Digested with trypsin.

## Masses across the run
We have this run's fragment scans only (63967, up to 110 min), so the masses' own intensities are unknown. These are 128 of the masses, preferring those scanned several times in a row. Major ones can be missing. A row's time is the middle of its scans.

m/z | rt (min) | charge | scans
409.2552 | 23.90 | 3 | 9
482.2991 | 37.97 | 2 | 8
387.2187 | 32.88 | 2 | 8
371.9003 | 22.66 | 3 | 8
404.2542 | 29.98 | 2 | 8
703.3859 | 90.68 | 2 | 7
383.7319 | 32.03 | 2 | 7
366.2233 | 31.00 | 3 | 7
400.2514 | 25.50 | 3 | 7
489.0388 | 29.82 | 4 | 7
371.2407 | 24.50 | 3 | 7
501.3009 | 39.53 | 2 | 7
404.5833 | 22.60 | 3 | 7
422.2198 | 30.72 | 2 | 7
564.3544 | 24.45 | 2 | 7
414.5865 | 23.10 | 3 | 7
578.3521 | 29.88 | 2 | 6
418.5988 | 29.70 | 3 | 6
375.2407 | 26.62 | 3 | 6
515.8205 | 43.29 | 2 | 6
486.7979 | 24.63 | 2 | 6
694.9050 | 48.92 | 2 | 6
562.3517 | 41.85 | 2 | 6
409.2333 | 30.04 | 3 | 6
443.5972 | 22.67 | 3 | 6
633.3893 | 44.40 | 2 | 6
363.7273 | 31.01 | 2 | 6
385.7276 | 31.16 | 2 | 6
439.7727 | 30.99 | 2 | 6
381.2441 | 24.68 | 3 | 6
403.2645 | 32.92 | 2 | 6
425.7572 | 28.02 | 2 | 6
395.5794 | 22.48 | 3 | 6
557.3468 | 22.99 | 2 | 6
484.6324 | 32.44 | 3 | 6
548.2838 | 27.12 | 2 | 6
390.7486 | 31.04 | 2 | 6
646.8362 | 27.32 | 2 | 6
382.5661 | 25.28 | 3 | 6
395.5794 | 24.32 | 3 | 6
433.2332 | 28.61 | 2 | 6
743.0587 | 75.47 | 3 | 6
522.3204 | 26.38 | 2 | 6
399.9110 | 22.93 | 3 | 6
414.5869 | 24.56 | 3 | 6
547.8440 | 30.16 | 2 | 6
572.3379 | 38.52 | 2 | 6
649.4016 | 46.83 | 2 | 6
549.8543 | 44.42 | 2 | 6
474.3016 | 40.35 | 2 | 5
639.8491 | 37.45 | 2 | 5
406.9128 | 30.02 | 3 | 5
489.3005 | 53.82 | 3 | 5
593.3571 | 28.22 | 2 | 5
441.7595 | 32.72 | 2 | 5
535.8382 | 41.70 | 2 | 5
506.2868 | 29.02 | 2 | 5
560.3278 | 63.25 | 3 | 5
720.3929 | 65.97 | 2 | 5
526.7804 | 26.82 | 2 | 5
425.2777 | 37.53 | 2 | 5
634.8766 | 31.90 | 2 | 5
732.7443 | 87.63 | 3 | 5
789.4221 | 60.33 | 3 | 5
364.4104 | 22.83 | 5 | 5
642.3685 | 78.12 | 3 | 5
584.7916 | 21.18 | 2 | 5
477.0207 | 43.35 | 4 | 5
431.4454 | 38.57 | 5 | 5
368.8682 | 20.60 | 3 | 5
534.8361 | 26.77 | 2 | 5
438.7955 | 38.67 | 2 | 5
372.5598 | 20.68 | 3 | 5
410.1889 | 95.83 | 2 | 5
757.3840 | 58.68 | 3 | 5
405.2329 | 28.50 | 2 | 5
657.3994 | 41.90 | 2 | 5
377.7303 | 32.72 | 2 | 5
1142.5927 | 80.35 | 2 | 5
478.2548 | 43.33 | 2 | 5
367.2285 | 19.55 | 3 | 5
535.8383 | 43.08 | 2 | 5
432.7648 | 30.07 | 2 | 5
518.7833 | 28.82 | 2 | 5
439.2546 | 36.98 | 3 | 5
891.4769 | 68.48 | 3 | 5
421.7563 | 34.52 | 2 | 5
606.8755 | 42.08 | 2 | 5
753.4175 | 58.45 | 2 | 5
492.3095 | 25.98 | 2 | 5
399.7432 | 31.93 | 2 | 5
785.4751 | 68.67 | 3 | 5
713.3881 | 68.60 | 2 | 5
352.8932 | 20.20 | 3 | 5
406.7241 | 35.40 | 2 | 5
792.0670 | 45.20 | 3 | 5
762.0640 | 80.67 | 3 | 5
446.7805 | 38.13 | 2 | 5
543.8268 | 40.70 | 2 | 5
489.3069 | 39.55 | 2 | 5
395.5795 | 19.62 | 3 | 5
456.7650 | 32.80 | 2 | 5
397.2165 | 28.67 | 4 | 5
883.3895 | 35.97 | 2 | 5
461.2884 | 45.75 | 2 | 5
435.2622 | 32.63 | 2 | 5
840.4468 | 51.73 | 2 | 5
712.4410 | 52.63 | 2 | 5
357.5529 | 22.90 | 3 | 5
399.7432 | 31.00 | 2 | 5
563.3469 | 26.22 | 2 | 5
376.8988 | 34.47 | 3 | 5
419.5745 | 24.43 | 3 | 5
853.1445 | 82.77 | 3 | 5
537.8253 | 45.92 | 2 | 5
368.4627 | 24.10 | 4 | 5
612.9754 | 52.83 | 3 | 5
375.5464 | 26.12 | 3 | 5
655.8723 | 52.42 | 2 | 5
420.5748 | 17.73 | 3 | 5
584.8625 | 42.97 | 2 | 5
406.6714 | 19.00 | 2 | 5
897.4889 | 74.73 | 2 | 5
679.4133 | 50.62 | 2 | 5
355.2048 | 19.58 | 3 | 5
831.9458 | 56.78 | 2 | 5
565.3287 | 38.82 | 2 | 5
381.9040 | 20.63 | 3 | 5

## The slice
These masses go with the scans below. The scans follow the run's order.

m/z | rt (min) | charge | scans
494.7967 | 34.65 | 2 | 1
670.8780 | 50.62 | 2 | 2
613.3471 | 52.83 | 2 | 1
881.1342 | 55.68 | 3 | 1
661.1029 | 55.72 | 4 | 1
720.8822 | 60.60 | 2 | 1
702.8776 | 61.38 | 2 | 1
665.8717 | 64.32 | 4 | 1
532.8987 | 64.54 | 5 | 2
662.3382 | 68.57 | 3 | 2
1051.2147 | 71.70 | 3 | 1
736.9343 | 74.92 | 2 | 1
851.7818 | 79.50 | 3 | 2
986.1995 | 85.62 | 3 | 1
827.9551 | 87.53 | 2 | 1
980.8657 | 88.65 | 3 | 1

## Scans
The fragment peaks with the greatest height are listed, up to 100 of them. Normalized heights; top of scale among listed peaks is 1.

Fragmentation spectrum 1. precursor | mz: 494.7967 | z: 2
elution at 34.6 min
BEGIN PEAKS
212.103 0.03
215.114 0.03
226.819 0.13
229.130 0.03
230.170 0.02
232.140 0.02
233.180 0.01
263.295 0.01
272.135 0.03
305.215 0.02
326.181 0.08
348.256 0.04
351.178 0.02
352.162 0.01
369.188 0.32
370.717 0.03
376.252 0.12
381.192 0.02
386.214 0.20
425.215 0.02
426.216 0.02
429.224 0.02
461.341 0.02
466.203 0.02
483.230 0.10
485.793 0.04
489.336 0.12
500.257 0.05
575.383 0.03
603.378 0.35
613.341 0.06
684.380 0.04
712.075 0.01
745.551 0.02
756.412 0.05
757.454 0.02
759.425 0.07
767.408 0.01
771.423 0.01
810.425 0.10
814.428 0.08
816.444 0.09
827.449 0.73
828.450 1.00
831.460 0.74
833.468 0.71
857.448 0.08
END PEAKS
Proposed peptides:
#1 (tmtpro)-ALNPGGR 0.95
Interpreted peaks:
* 212.103 = int PGG
* 215.114 = y2-NH3
* 232.140 = y2
* 272.135 = y3-NH3
* 305.215 = tag ion
* 348.256 = a1
* 369.188 = y4-NH3
* 376.252 = b1
* 386.214 = y4
* 461.341 = a2
* 483.230 = y5-NH3
* 485.793 = precursor-H2O++
* 489.336 = b2
* 500.257 = y5
* 575.383 = a3
* 603.378 = b3
* 613.341 = y6
* 757.454 = b5

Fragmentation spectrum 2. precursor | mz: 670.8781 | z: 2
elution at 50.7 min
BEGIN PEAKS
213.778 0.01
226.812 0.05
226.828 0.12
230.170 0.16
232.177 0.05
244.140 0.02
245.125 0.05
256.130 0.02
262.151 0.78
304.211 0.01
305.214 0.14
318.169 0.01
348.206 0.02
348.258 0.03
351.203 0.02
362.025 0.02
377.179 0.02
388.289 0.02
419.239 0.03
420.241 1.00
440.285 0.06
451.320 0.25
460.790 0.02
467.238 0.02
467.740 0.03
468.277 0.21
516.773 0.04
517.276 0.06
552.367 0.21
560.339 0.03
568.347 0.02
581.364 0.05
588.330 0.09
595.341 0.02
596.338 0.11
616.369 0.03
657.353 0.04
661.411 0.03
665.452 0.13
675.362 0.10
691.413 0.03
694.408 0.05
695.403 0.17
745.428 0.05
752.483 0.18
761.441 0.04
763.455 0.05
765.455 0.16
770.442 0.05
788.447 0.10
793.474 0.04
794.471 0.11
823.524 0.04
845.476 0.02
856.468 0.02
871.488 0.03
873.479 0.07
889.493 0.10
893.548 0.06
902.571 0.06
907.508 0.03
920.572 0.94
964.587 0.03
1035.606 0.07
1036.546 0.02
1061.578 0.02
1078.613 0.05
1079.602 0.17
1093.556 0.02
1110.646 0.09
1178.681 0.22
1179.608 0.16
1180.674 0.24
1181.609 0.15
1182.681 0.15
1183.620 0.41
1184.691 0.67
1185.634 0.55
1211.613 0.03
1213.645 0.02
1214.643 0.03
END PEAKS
Proposed peptides:
#1 (tmtpro)-YQVVVADSR 0.99
Interpreted peaks:
* 244.140 = y2-H2O
* 245.125 = y2-NH3
* 262.151 = y2
* 305.214 = tag ion
* 377.179 = y3
* 440.285 = a1
* 468.277 = b1
* 568.347 = a2
* 596.338 = b2
* 695.403 = b3
* 745.428 = y7
* 794.471 = b4
* 856.468 = y8-NH3
* 873.479 = y8
* 893.548 = b5
* 964.587 = b6
* 1061.578 = b7-H2O
* 1079.602 = b7

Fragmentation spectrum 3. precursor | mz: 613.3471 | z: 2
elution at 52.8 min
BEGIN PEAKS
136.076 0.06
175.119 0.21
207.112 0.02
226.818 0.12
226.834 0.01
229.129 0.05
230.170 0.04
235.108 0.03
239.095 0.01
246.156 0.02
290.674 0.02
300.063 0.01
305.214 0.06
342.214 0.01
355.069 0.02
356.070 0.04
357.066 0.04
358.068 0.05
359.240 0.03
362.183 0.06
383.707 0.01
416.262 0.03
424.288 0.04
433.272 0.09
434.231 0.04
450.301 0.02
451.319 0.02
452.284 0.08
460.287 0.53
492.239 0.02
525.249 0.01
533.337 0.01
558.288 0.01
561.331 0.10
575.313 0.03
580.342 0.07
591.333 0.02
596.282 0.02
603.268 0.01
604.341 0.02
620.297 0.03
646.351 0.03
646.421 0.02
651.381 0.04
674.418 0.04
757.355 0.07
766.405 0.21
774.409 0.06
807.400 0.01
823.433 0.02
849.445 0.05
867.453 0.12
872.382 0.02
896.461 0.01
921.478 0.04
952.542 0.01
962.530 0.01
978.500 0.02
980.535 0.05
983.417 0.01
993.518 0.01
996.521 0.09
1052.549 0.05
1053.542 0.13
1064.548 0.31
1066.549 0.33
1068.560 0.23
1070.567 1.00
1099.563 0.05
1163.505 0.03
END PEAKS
Proposed peptides:
#1 (tmtpro)-FQADTLAR 0.99
Interpreted peaks:
* 175.119 = y1
* 229.129 = y2-NH3
* 246.156 = y2
* 305.214 = tag ion
* 342.214 = y3-NH3
* 359.240 = y3
* 424.288 = a1
* 452.284 = b1
* 460.287 = y4
* 558.288 = y5-NH3
* 575.313 = y5
* 580.342 = b2
* 604.341 = precursor-H2O++
* 646.351 = y6
* 651.381 = b3
* 766.405 = b4
* 774.409 = y7
* 849.445 = b5-H2O
* 867.453 = b5
* 952.542 = a6
* 962.530 = b6-H2O
* 980.535 = b6
Probable co-eluting peptide: (tmtpro)-QQLYQDHQWMR/3 at m/z 612.97, with y3 492.239, b2 561.331, y4 620.297, b3 674.418, y5 757.355, y6 872.382, y8 1163.505

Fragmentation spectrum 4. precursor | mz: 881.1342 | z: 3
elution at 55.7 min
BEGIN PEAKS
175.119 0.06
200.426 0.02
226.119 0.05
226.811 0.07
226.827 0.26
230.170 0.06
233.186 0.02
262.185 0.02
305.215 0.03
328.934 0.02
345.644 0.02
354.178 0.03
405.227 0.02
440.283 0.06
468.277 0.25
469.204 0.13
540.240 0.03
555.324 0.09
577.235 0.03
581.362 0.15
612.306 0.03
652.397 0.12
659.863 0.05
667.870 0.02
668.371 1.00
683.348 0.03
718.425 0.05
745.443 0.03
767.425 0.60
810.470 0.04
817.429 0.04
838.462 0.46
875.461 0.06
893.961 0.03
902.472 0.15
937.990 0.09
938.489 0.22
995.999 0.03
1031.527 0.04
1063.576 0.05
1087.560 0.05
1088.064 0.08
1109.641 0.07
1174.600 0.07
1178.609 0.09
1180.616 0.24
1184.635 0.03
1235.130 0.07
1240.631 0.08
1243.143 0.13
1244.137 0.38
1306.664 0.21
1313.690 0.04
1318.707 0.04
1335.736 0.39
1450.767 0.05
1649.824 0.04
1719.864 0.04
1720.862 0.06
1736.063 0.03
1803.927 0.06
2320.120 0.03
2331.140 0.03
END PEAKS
Proposed peptides:
#1 (tmtpro)-YLADAPQQDPEGNK(tmtpro)TMVR 0.99
Interpreted peaks:
* 175.119 = y1
* 226.119 = int PQ
* 305.215 = tag ion
* 354.178 = int PQQ
* 405.227 = y3
* 440.283 = a1
* 468.277 = b1
* 469.204 = int PQQD
* 555.324 = y7++
* 581.362 = b2
* 652.397 = b3
* 659.863 = y9-NH3++
* 668.371 = y9++
* 767.425 = b4
* 810.470 = a5
* 838.462 = b5
* 875.461 = precursor-NH3+++
* 893.961 = y13-NH3++
* 902.472 = y13++
* 937.990 = y14++
* 1063.576 = b7
* 1087.560 = y17++
* 1088.064 = y17++ 13C
* 1109.641 = y7
* 1174.600 = b8-NH3
* 1306.664 = b9
* 1318.707 = y9-NH3
* 1335.736 = y9
* 1450.767 = y10
* 1803.927 = y13

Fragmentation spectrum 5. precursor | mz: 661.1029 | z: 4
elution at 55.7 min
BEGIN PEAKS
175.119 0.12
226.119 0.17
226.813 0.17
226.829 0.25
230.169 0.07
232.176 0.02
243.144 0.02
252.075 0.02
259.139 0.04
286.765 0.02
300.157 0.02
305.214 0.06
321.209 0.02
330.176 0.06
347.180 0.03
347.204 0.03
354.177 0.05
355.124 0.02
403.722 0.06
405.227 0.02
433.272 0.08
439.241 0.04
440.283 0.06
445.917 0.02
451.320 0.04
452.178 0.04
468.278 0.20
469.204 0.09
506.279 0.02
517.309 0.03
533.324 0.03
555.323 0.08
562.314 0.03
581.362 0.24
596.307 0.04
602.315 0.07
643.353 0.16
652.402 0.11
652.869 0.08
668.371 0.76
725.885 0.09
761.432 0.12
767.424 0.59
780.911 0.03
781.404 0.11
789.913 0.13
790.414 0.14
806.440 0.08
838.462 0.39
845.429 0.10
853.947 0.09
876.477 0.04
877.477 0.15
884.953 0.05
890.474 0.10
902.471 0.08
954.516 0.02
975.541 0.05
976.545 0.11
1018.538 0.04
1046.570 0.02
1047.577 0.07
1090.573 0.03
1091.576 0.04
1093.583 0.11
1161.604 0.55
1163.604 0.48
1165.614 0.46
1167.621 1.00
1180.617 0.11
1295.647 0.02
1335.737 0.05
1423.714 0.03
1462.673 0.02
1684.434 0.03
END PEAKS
Same neutral mass as scan 4, at another charge and at about the same time. Recurring here: scan 4's b4, b5, y1, y3, y7++, y9, y9++ and y13++.
Proposed peptides:
#1 (tmtpro)-YLADAPQQDPEGNK(tmtpro)TMVR 0.99
Interpreted peaks:
* 175.119 = y1
* 300.157 = int LAD
* 305.214 = tag ion
* 354.177 = int PQQ
* 405.227 = y3
* 440.283 = a1
* 445.917 = y9+++
* 468.278 = b1
* 469.204 = int PQQD
* 506.279 = y4
* 555.323 = y7++
* 581.362 = b2
* 652.402 = b3
* 668.371 = y9++
* 725.885 = y10++
* 767.424 = b4
* 780.911 = y11-H2O++
* 781.404 = y11-NH3++
* 789.913 = y11++
* 790.414 = y11++ 13C
* 838.462 = b5
* 845.429 = y12-NH3++
* 853.947 = y12++
* 902.471 = y13++
* 1335.737 = y9
Probable co-eluting peptide: (tmtpro)-QEMLAVATR/2 at m/z 661.87, with y3 347.204, y5 517.309, b2 562.314, y7 761.432, b4 806.440, b5 877.477, y8 890.474, b6 976.545, b7 1047.577

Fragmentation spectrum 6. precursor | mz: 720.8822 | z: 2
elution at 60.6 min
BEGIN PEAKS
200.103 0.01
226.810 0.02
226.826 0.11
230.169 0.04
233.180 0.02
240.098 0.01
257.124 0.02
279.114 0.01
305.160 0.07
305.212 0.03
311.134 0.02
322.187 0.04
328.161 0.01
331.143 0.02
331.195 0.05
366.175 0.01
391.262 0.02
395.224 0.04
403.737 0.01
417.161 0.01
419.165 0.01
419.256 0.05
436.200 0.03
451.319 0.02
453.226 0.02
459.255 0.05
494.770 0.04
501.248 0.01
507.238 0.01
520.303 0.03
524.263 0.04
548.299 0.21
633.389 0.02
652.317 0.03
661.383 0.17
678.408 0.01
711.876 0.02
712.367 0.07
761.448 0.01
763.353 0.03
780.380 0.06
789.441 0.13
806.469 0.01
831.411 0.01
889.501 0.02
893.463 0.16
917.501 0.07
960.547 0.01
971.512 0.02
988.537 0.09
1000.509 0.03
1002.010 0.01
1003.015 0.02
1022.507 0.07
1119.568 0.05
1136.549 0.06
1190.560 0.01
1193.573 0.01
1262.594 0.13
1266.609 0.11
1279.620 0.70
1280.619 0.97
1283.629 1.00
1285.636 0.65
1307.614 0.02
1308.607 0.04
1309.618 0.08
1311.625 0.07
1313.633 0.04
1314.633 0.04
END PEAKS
Proposed peptides:
#1 (tmtpro)-NEIQQAMFR 0.99
Interpreted peaks:
* 305.160 = y2-NH3
* 305.212 = tag ion
* 322.187 = y2
* 328.161 = int QQA
* 331.143 = int QAM
* 391.262 = a1
* 419.256 = b1
* 436.200 = y3-NH3
* 453.226 = y3
* 507.238 = y4-NH3
* 520.303 = a2
* 524.263 = y4
* 548.299 = b2
* 633.389 = a3
* 652.317 = y5
* 661.383 = b3
* 711.876 = precursor-H2O++
* 712.367 = precursor-NH3++
* 761.448 = a4
* 763.353 = y6-NH3
* 780.380 = y6
* 789.441 = b4
* 889.501 = a5
* 893.463 = y7
* 917.501 = b5
* 960.547 = a6
* 971.512 = b6-NH3
* 988.537 = b6
* 1022.507 = y8
* 1119.568 = b7

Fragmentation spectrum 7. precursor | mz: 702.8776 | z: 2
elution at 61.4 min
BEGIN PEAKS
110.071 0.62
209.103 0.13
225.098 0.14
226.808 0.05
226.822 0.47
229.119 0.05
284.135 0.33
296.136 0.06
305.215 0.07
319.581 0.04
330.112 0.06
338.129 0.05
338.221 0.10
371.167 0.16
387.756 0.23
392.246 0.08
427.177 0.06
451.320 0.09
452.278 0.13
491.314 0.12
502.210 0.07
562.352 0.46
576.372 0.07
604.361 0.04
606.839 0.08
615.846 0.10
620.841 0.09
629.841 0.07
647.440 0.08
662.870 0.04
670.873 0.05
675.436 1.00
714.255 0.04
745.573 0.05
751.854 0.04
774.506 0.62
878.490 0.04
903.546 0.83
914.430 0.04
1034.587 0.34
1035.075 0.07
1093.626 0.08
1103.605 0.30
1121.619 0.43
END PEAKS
Proposed peptides:
#1 (tmtpro)-SVALVEMSHAG 0.99
Interpreted peaks:
* 110.071 = Imm-H
* 209.103 = int HA
* 225.098 = int SH
* 229.119 = int VE
* 284.135 = y3
* 296.136 = int SHA
* 305.215 = tag ion
* 371.167 = y4
* 392.246 = b1
* 427.177 = int MSHA
* 491.314 = b2
* 502.210 = y5
* 562.352 = b3
* 620.841 = b9-H2O++
* 629.841 = b9++
* 647.440 = a4
* 675.436 = b4
* 774.506 = b5
* 903.546 = b6
* 1034.587 = b7
* 1093.626 = a8
* 1103.605 = b8-H2O
* 1121.619 = b8

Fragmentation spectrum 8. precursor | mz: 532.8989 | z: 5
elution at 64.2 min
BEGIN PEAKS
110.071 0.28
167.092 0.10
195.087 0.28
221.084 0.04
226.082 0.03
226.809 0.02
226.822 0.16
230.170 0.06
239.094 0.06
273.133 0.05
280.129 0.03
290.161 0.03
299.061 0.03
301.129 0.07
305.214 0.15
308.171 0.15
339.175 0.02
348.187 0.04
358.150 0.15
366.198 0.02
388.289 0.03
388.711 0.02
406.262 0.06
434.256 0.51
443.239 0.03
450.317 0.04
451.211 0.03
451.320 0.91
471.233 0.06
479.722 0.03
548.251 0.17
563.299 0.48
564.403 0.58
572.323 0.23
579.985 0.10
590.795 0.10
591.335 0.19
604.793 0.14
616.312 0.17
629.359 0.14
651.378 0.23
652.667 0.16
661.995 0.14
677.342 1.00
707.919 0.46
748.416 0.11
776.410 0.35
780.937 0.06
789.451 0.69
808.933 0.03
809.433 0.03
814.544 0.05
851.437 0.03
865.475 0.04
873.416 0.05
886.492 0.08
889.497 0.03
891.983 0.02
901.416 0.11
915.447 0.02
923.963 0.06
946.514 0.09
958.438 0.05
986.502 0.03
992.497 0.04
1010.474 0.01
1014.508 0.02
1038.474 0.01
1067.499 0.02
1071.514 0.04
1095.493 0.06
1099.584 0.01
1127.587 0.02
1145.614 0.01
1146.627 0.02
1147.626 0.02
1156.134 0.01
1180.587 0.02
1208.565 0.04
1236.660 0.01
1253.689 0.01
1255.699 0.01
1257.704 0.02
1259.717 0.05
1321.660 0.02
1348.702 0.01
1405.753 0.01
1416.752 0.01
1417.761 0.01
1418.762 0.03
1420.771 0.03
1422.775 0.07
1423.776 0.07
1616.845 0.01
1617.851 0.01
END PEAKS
Proposed peptides:
#1 (tmtpro)-EENVIGHYITDRDHIIK(tmtpro) 0.99
Interpreted peaks:
* 110.071 = Imm-H
* 167.092 = int GH-CO
* 195.087 = int GH
* 273.133 = int HY-CO
* 301.129 = int HY
* 305.214 = tag ion
* 308.171 = int IGH
* 358.150 = int GHY
* 406.262 = a1
* 434.256 = b1
* 451.320 = y1
* 471.233 = int IGHY
* 563.299 = b2
* 564.403 = y2
* 572.323 = y11+++
* 591.335 = y12+++
* 616.312 = b13+++
* 651.378 = y8++
* 661.995 = b14+++
* 677.342 = b3
* 707.919 = y9++
* 748.416 = a4
* 776.410 = b4
* 780.937 = y10-NH3++
* 789.451 = y10++
* 814.544 = y4
* 886.492 = y12++
* 889.497 = b5
* 915.447 = b13-NH3++
* 923.963 = b13++
* 946.514 = b6
* 992.497 = b14++

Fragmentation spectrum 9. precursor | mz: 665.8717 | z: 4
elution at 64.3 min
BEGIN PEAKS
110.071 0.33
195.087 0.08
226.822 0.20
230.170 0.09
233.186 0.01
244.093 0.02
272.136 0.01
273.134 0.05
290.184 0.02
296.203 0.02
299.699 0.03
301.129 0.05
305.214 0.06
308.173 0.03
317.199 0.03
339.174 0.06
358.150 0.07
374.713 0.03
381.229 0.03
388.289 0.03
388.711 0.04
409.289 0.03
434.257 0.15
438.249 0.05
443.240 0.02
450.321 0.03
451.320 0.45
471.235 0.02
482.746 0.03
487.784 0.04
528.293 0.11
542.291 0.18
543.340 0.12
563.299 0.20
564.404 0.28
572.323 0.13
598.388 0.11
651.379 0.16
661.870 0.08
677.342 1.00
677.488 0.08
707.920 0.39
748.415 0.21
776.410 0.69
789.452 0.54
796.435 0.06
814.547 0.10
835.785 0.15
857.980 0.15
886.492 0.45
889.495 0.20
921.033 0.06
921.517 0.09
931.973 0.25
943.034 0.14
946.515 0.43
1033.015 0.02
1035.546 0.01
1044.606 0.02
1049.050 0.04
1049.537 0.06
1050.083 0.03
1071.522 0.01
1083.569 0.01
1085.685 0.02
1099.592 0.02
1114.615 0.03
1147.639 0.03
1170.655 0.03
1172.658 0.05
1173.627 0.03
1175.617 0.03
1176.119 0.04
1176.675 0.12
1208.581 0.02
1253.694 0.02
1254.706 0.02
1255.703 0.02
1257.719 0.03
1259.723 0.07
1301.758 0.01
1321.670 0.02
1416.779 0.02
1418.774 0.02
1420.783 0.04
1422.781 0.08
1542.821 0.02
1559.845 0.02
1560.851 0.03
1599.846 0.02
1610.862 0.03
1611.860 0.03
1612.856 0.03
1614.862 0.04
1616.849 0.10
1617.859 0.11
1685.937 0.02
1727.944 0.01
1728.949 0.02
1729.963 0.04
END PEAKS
Same neutral mass as scan 8, at another charge and at about the same time. Shared peaks include that scan's y1, y2, y4, y8++, y9++, y10++, y11+++ and y12++.
Proposed peptides:
#1 (tmtpro)-EENVIGHYITDRDHIIK(tmtpro) 0.99
Interpreted peaks:
* 110.071 = Imm-H
* 195.087 = int GH
* 244.093 = int EN
* 272.136 = int DR
* 273.134 = int HY-CO
* 301.129 = int HY
* 305.214 = tag ion
* 308.173 = int IGH
* 358.150 = int GHY
* 434.257 = b1
* 451.320 = y1
* 471.235 = int IGHY
* 542.291 = b7++
* 543.340 = y6++
* 563.299 = b2
* 564.404 = y2
* 572.323 = y11+++
* 651.379 = y8++
* 677.342 = b3
* 677.488 = y3
* 707.920 = y9++
* 748.415 = a4
* 776.410 = b4
* 789.452 = y10++
* 814.547 = y4
* 857.980 = y11++
* 886.492 = y12++
* 889.495 = b5
* 943.034 = y13++
* 946.515 = b6
* 1083.569 = b7
* 1301.758 = y8

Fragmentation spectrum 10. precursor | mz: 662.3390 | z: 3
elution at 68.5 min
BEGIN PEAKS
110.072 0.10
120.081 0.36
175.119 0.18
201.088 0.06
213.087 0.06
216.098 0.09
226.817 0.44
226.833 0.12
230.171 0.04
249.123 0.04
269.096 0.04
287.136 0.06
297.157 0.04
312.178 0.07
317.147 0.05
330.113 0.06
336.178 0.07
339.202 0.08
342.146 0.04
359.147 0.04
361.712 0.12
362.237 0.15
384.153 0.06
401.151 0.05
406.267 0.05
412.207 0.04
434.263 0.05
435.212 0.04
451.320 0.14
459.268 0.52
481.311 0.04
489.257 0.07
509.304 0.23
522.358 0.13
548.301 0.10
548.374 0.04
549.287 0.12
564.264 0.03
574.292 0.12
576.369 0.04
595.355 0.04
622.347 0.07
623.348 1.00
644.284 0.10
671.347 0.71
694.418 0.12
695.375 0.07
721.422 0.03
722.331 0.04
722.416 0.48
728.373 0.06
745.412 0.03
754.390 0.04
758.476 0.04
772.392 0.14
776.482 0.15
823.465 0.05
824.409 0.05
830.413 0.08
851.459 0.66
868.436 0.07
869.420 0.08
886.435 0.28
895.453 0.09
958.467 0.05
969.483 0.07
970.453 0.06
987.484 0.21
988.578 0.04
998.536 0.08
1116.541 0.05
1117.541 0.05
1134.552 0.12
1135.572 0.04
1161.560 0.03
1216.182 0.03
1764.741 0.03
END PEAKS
Proposed peptides:
#1 (tmtpro)-GFNVEFTNTPDGNIR 0.99
Interpreted peaks:
* 120.081 = Imm-F
* 175.119 = y1
* 213.087 = int PD
* 216.098 = int TN
* 249.123 = int FT
* 317.147 = int TNT
* 336.178 = y6++
* 362.237 = b1
* 384.153 = int PDGN
* 435.212 = y8-NH3++
* 459.268 = y4
* 481.311 = a2
* 509.304 = b2
* 574.292 = y5
* 595.355 = a3
* 623.348 = b3
* 671.347 = y6
* 694.418 = a4
* 722.416 = b4
* 754.390 = y7-H2O
* 772.392 = y7
* 823.465 = a5
* 851.459 = b5
* 868.436 = y8-H2O
* 869.420 = y8-NH3
* 886.435 = y8
* 969.483 = y9-H2O
* 970.453 = y9-NH3
* 987.484 = y9
* 998.536 = b6
* 1116.541 = y10-H2O
* 1117.541 = y10-H2O 13C
* 1134.552 = y10
Probable co-eluting peptide: (tmtpro)-ENFEAMQGFHAGWR/3 at m/z 661.99, with y4 489.257, b2 548.301, b4 824.409, b5 895.453, y8 958.467

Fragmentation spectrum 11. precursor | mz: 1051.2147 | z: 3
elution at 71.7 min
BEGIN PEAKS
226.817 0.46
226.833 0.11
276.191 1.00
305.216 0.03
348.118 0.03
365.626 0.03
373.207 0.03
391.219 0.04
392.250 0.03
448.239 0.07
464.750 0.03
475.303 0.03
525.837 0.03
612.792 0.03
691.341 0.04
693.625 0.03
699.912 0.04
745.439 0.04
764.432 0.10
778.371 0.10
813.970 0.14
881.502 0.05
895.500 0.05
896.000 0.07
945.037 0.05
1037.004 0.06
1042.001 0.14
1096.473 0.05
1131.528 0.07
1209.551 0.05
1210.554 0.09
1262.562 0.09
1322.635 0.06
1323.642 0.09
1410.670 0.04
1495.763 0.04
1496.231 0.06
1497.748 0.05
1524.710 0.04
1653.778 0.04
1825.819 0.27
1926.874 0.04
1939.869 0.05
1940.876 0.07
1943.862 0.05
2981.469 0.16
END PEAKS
Proposed peptides:
#1 (tmtpro)-ALK(tmtpro)EQGYEVYVMGGPGEETLSER selected as M+1 0.90
Interpreted peaks:
* 305.216 = tag ion
* 525.837 = b4++
* 699.912 = b7++
* 764.432 = b8++
* 813.970 = b9++
* 895.500 = b10++
* 896.000 = b10++ 13C
* 945.037 = b11++
* 1131.528 = y11
* 1262.562 = y12
* 1322.635 = y21-H2O++
* 1524.710 = y14

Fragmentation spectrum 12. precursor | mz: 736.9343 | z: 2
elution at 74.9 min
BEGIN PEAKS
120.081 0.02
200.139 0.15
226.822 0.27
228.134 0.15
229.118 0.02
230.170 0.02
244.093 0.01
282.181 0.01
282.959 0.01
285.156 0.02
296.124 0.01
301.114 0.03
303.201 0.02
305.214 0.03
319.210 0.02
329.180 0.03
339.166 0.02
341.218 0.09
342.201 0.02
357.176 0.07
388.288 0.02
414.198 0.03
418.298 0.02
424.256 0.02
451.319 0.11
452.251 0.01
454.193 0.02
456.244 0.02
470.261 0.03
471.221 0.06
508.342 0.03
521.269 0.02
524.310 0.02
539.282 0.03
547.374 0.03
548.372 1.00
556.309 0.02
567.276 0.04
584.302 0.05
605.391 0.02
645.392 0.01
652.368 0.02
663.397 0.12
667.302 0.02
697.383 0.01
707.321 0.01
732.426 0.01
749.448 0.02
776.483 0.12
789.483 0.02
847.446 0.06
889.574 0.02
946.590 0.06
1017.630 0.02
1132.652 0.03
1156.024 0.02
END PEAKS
Proposed peptides:
#1 NLIDAGILDPK(tmtpro) 0.99
Interpreted peaks:
* 200.139 = a2
* 228.134 = b2
* 229.118 = int ID
* 244.093 = int DAG
* 305.214 = tag ion
* 341.218 = b3
* 342.201 = int LID
* 357.176 = int IDAG
* 451.319 = y1
* 456.244 = b4
* 548.372 = y2
* 556.309 = a6
* 567.276 = b6-NH3
* 584.302 = b6
* 645.392 = y3-H2O
* 663.397 = y3
* 697.383 = b7
* 776.483 = y4
* 889.574 = y5
* 946.590 = y6
* 1017.630 = y7
* 1132.652 = y8

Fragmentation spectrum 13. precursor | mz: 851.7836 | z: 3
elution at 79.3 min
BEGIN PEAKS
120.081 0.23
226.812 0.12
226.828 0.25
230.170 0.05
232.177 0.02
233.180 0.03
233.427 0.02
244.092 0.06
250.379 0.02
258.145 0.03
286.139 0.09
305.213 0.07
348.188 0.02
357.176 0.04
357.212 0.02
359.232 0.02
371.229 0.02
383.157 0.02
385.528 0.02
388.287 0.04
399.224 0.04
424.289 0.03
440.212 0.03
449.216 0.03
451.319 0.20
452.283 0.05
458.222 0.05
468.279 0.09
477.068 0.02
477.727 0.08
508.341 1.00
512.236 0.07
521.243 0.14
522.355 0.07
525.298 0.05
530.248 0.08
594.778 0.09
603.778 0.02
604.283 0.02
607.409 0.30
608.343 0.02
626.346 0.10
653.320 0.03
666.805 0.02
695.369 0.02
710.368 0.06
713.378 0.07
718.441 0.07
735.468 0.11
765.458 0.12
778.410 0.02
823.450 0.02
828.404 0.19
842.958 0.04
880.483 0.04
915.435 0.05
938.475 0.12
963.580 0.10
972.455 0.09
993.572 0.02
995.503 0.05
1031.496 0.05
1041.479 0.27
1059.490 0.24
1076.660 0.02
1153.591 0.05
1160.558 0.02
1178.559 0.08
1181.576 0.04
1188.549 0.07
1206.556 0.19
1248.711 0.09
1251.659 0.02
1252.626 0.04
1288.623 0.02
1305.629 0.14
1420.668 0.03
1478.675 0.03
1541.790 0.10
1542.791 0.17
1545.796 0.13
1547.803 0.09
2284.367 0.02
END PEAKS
Proposed peptides: no confident match
Part of the spectrum fits: (tmtpro)-FEELDGWAK(tmtpro)/2 at m/z 851.97, with y1 451.319, y2 522.355, b3 710.368, y4 765.458, b4 823.450, y5 880.483, b5 938.475, y6 993.572, b6 995.503, b7 1181.576, y8 1251.659

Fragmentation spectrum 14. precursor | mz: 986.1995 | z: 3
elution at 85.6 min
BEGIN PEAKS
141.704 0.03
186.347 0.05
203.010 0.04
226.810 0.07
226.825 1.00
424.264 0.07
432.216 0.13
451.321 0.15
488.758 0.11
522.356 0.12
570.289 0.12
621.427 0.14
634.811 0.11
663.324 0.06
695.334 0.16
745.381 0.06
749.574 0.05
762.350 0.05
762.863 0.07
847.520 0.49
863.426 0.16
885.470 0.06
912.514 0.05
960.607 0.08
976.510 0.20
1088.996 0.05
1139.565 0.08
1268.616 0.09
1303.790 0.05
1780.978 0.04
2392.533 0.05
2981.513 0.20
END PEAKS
Proposed peptides:
#1 (tmtpro)-DQM(ox)PALYEGSEITGALLPEVAK(tmtpro) 0.90
Interpreted peaks:
* 424.264 = y5++
* 451.321 = y1
* 522.356 = y2
* 621.427 = y3
* 695.334 = b3
* 847.520 = y5
* 863.426 = b5
* 912.514 = b6-CH4SO
* 960.607 = y6
* 976.510 = b6
* 1139.565 = b7
* 1268.616 = b8

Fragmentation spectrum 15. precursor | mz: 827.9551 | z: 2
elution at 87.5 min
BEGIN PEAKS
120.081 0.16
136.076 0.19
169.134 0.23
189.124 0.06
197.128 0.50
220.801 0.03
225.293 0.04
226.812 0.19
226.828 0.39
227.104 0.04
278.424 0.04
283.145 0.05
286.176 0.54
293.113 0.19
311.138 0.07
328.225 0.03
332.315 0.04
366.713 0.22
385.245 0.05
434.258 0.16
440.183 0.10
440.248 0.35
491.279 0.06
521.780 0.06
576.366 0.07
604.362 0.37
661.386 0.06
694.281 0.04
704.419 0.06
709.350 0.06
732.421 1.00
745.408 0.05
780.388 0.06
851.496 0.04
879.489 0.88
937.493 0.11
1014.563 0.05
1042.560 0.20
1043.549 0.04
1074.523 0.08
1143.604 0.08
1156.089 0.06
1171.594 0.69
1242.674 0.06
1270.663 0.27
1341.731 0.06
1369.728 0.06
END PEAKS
Proposed peptides:
#1 (tmtpro)-EGLQFYEVVPVA 0.99
Interpreted peaks:
* 120.081 = Imm-F
* 136.076 = Imm-Y
* 169.134 = int VP-CO
* 189.124 = y2
* 197.128 = int VP
* 283.145 = int FY-CO
* 286.176 = y3
* 293.113 = int YE
* 311.138 = int FY
* 385.245 = y4
* 434.258 = b1
* 440.183 = int FYE
* 491.279 = b2
* 576.366 = a3
* 604.362 = b3
* 732.421 = b4
* 851.496 = a5
* 879.489 = b5
* 1014.563 = a6
* 1042.560 = b6
* 1143.604 = a7
* 1171.594 = b7
* 1242.674 = a8
* 1270.663 = b8
* 1341.731 = a9
* 1369.728 = b9

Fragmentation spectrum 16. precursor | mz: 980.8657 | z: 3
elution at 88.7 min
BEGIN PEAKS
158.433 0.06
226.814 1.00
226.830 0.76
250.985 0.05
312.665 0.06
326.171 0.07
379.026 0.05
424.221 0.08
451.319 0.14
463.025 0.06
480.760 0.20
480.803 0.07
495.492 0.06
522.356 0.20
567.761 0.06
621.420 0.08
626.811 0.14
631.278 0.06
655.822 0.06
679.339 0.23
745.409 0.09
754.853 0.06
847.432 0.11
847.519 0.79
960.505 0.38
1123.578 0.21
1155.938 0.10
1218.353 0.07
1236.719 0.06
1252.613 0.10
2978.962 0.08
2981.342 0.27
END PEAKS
Against scan 14, this peptide measures about 16.00 Da lighter. Recurring here: scan 14's y1, y2, y3 and y5. Shifted by that mass: that scan's b3 to 679.339, b5 to 847.432, b6 to 960.505, b7 to 1123.578, b8 to 1252.613.
Proposed peptides:
#1 (tmtpro)-DQMPALYEGSEITGALLPEVAK(tmtpro) 0.90
Interpreted peaks:
* 326.171 = int PEV
* 451.319 = y1
* 480.803 = y6++
* 522.356 = y2
* 621.420 = y3
* 679.339 = b3
* 847.432 = b5
* 847.519 = y5
* 960.505 = b6
* 1123.578 = b7
* 1252.613 = b8

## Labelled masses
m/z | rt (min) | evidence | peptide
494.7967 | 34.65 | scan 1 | (tmtpro)-ALNPGGR
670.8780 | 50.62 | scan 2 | (tmtpro)-YQVVVADSR
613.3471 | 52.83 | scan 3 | (tmtpro)-FQADTLAR
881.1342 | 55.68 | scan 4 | (tmtpro)-YLADAPQQDPEGNK(tmtpro)TMVR
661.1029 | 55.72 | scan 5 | (tmtpro)-YLADAPQQDPEGNK(tmtpro)TMVR
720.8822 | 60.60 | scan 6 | (tmtpro)-NEIQQAMFR
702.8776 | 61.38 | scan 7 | (tmtpro)-SVALVEMSHAG
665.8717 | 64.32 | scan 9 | (tmtpro)-EENVIGHYITDRDHIIK(tmtpro)
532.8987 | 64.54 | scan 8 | (tmtpro)-EENVIGHYITDRDHIIK(tmtpro)
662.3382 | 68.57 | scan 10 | (tmtpro)-GFNVEFTNTPDGNIR
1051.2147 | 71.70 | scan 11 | (tmtpro)-ALK(tmtpro)EQGYEVYVMGGPGEETLSER selected as M+1
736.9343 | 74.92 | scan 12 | NLIDAGILDPK(tmtpro)
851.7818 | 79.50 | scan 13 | no label
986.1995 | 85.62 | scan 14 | (tmtpro)-DQM(ox)PALYEGSEITGALLPEVAK(tmtpro)
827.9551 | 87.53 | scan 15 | (tmtpro)-EGLQFYEVVPVA
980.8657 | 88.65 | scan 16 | (tmtpro)-DQMPALYEGSEITGALLPEVAK(tmtpro)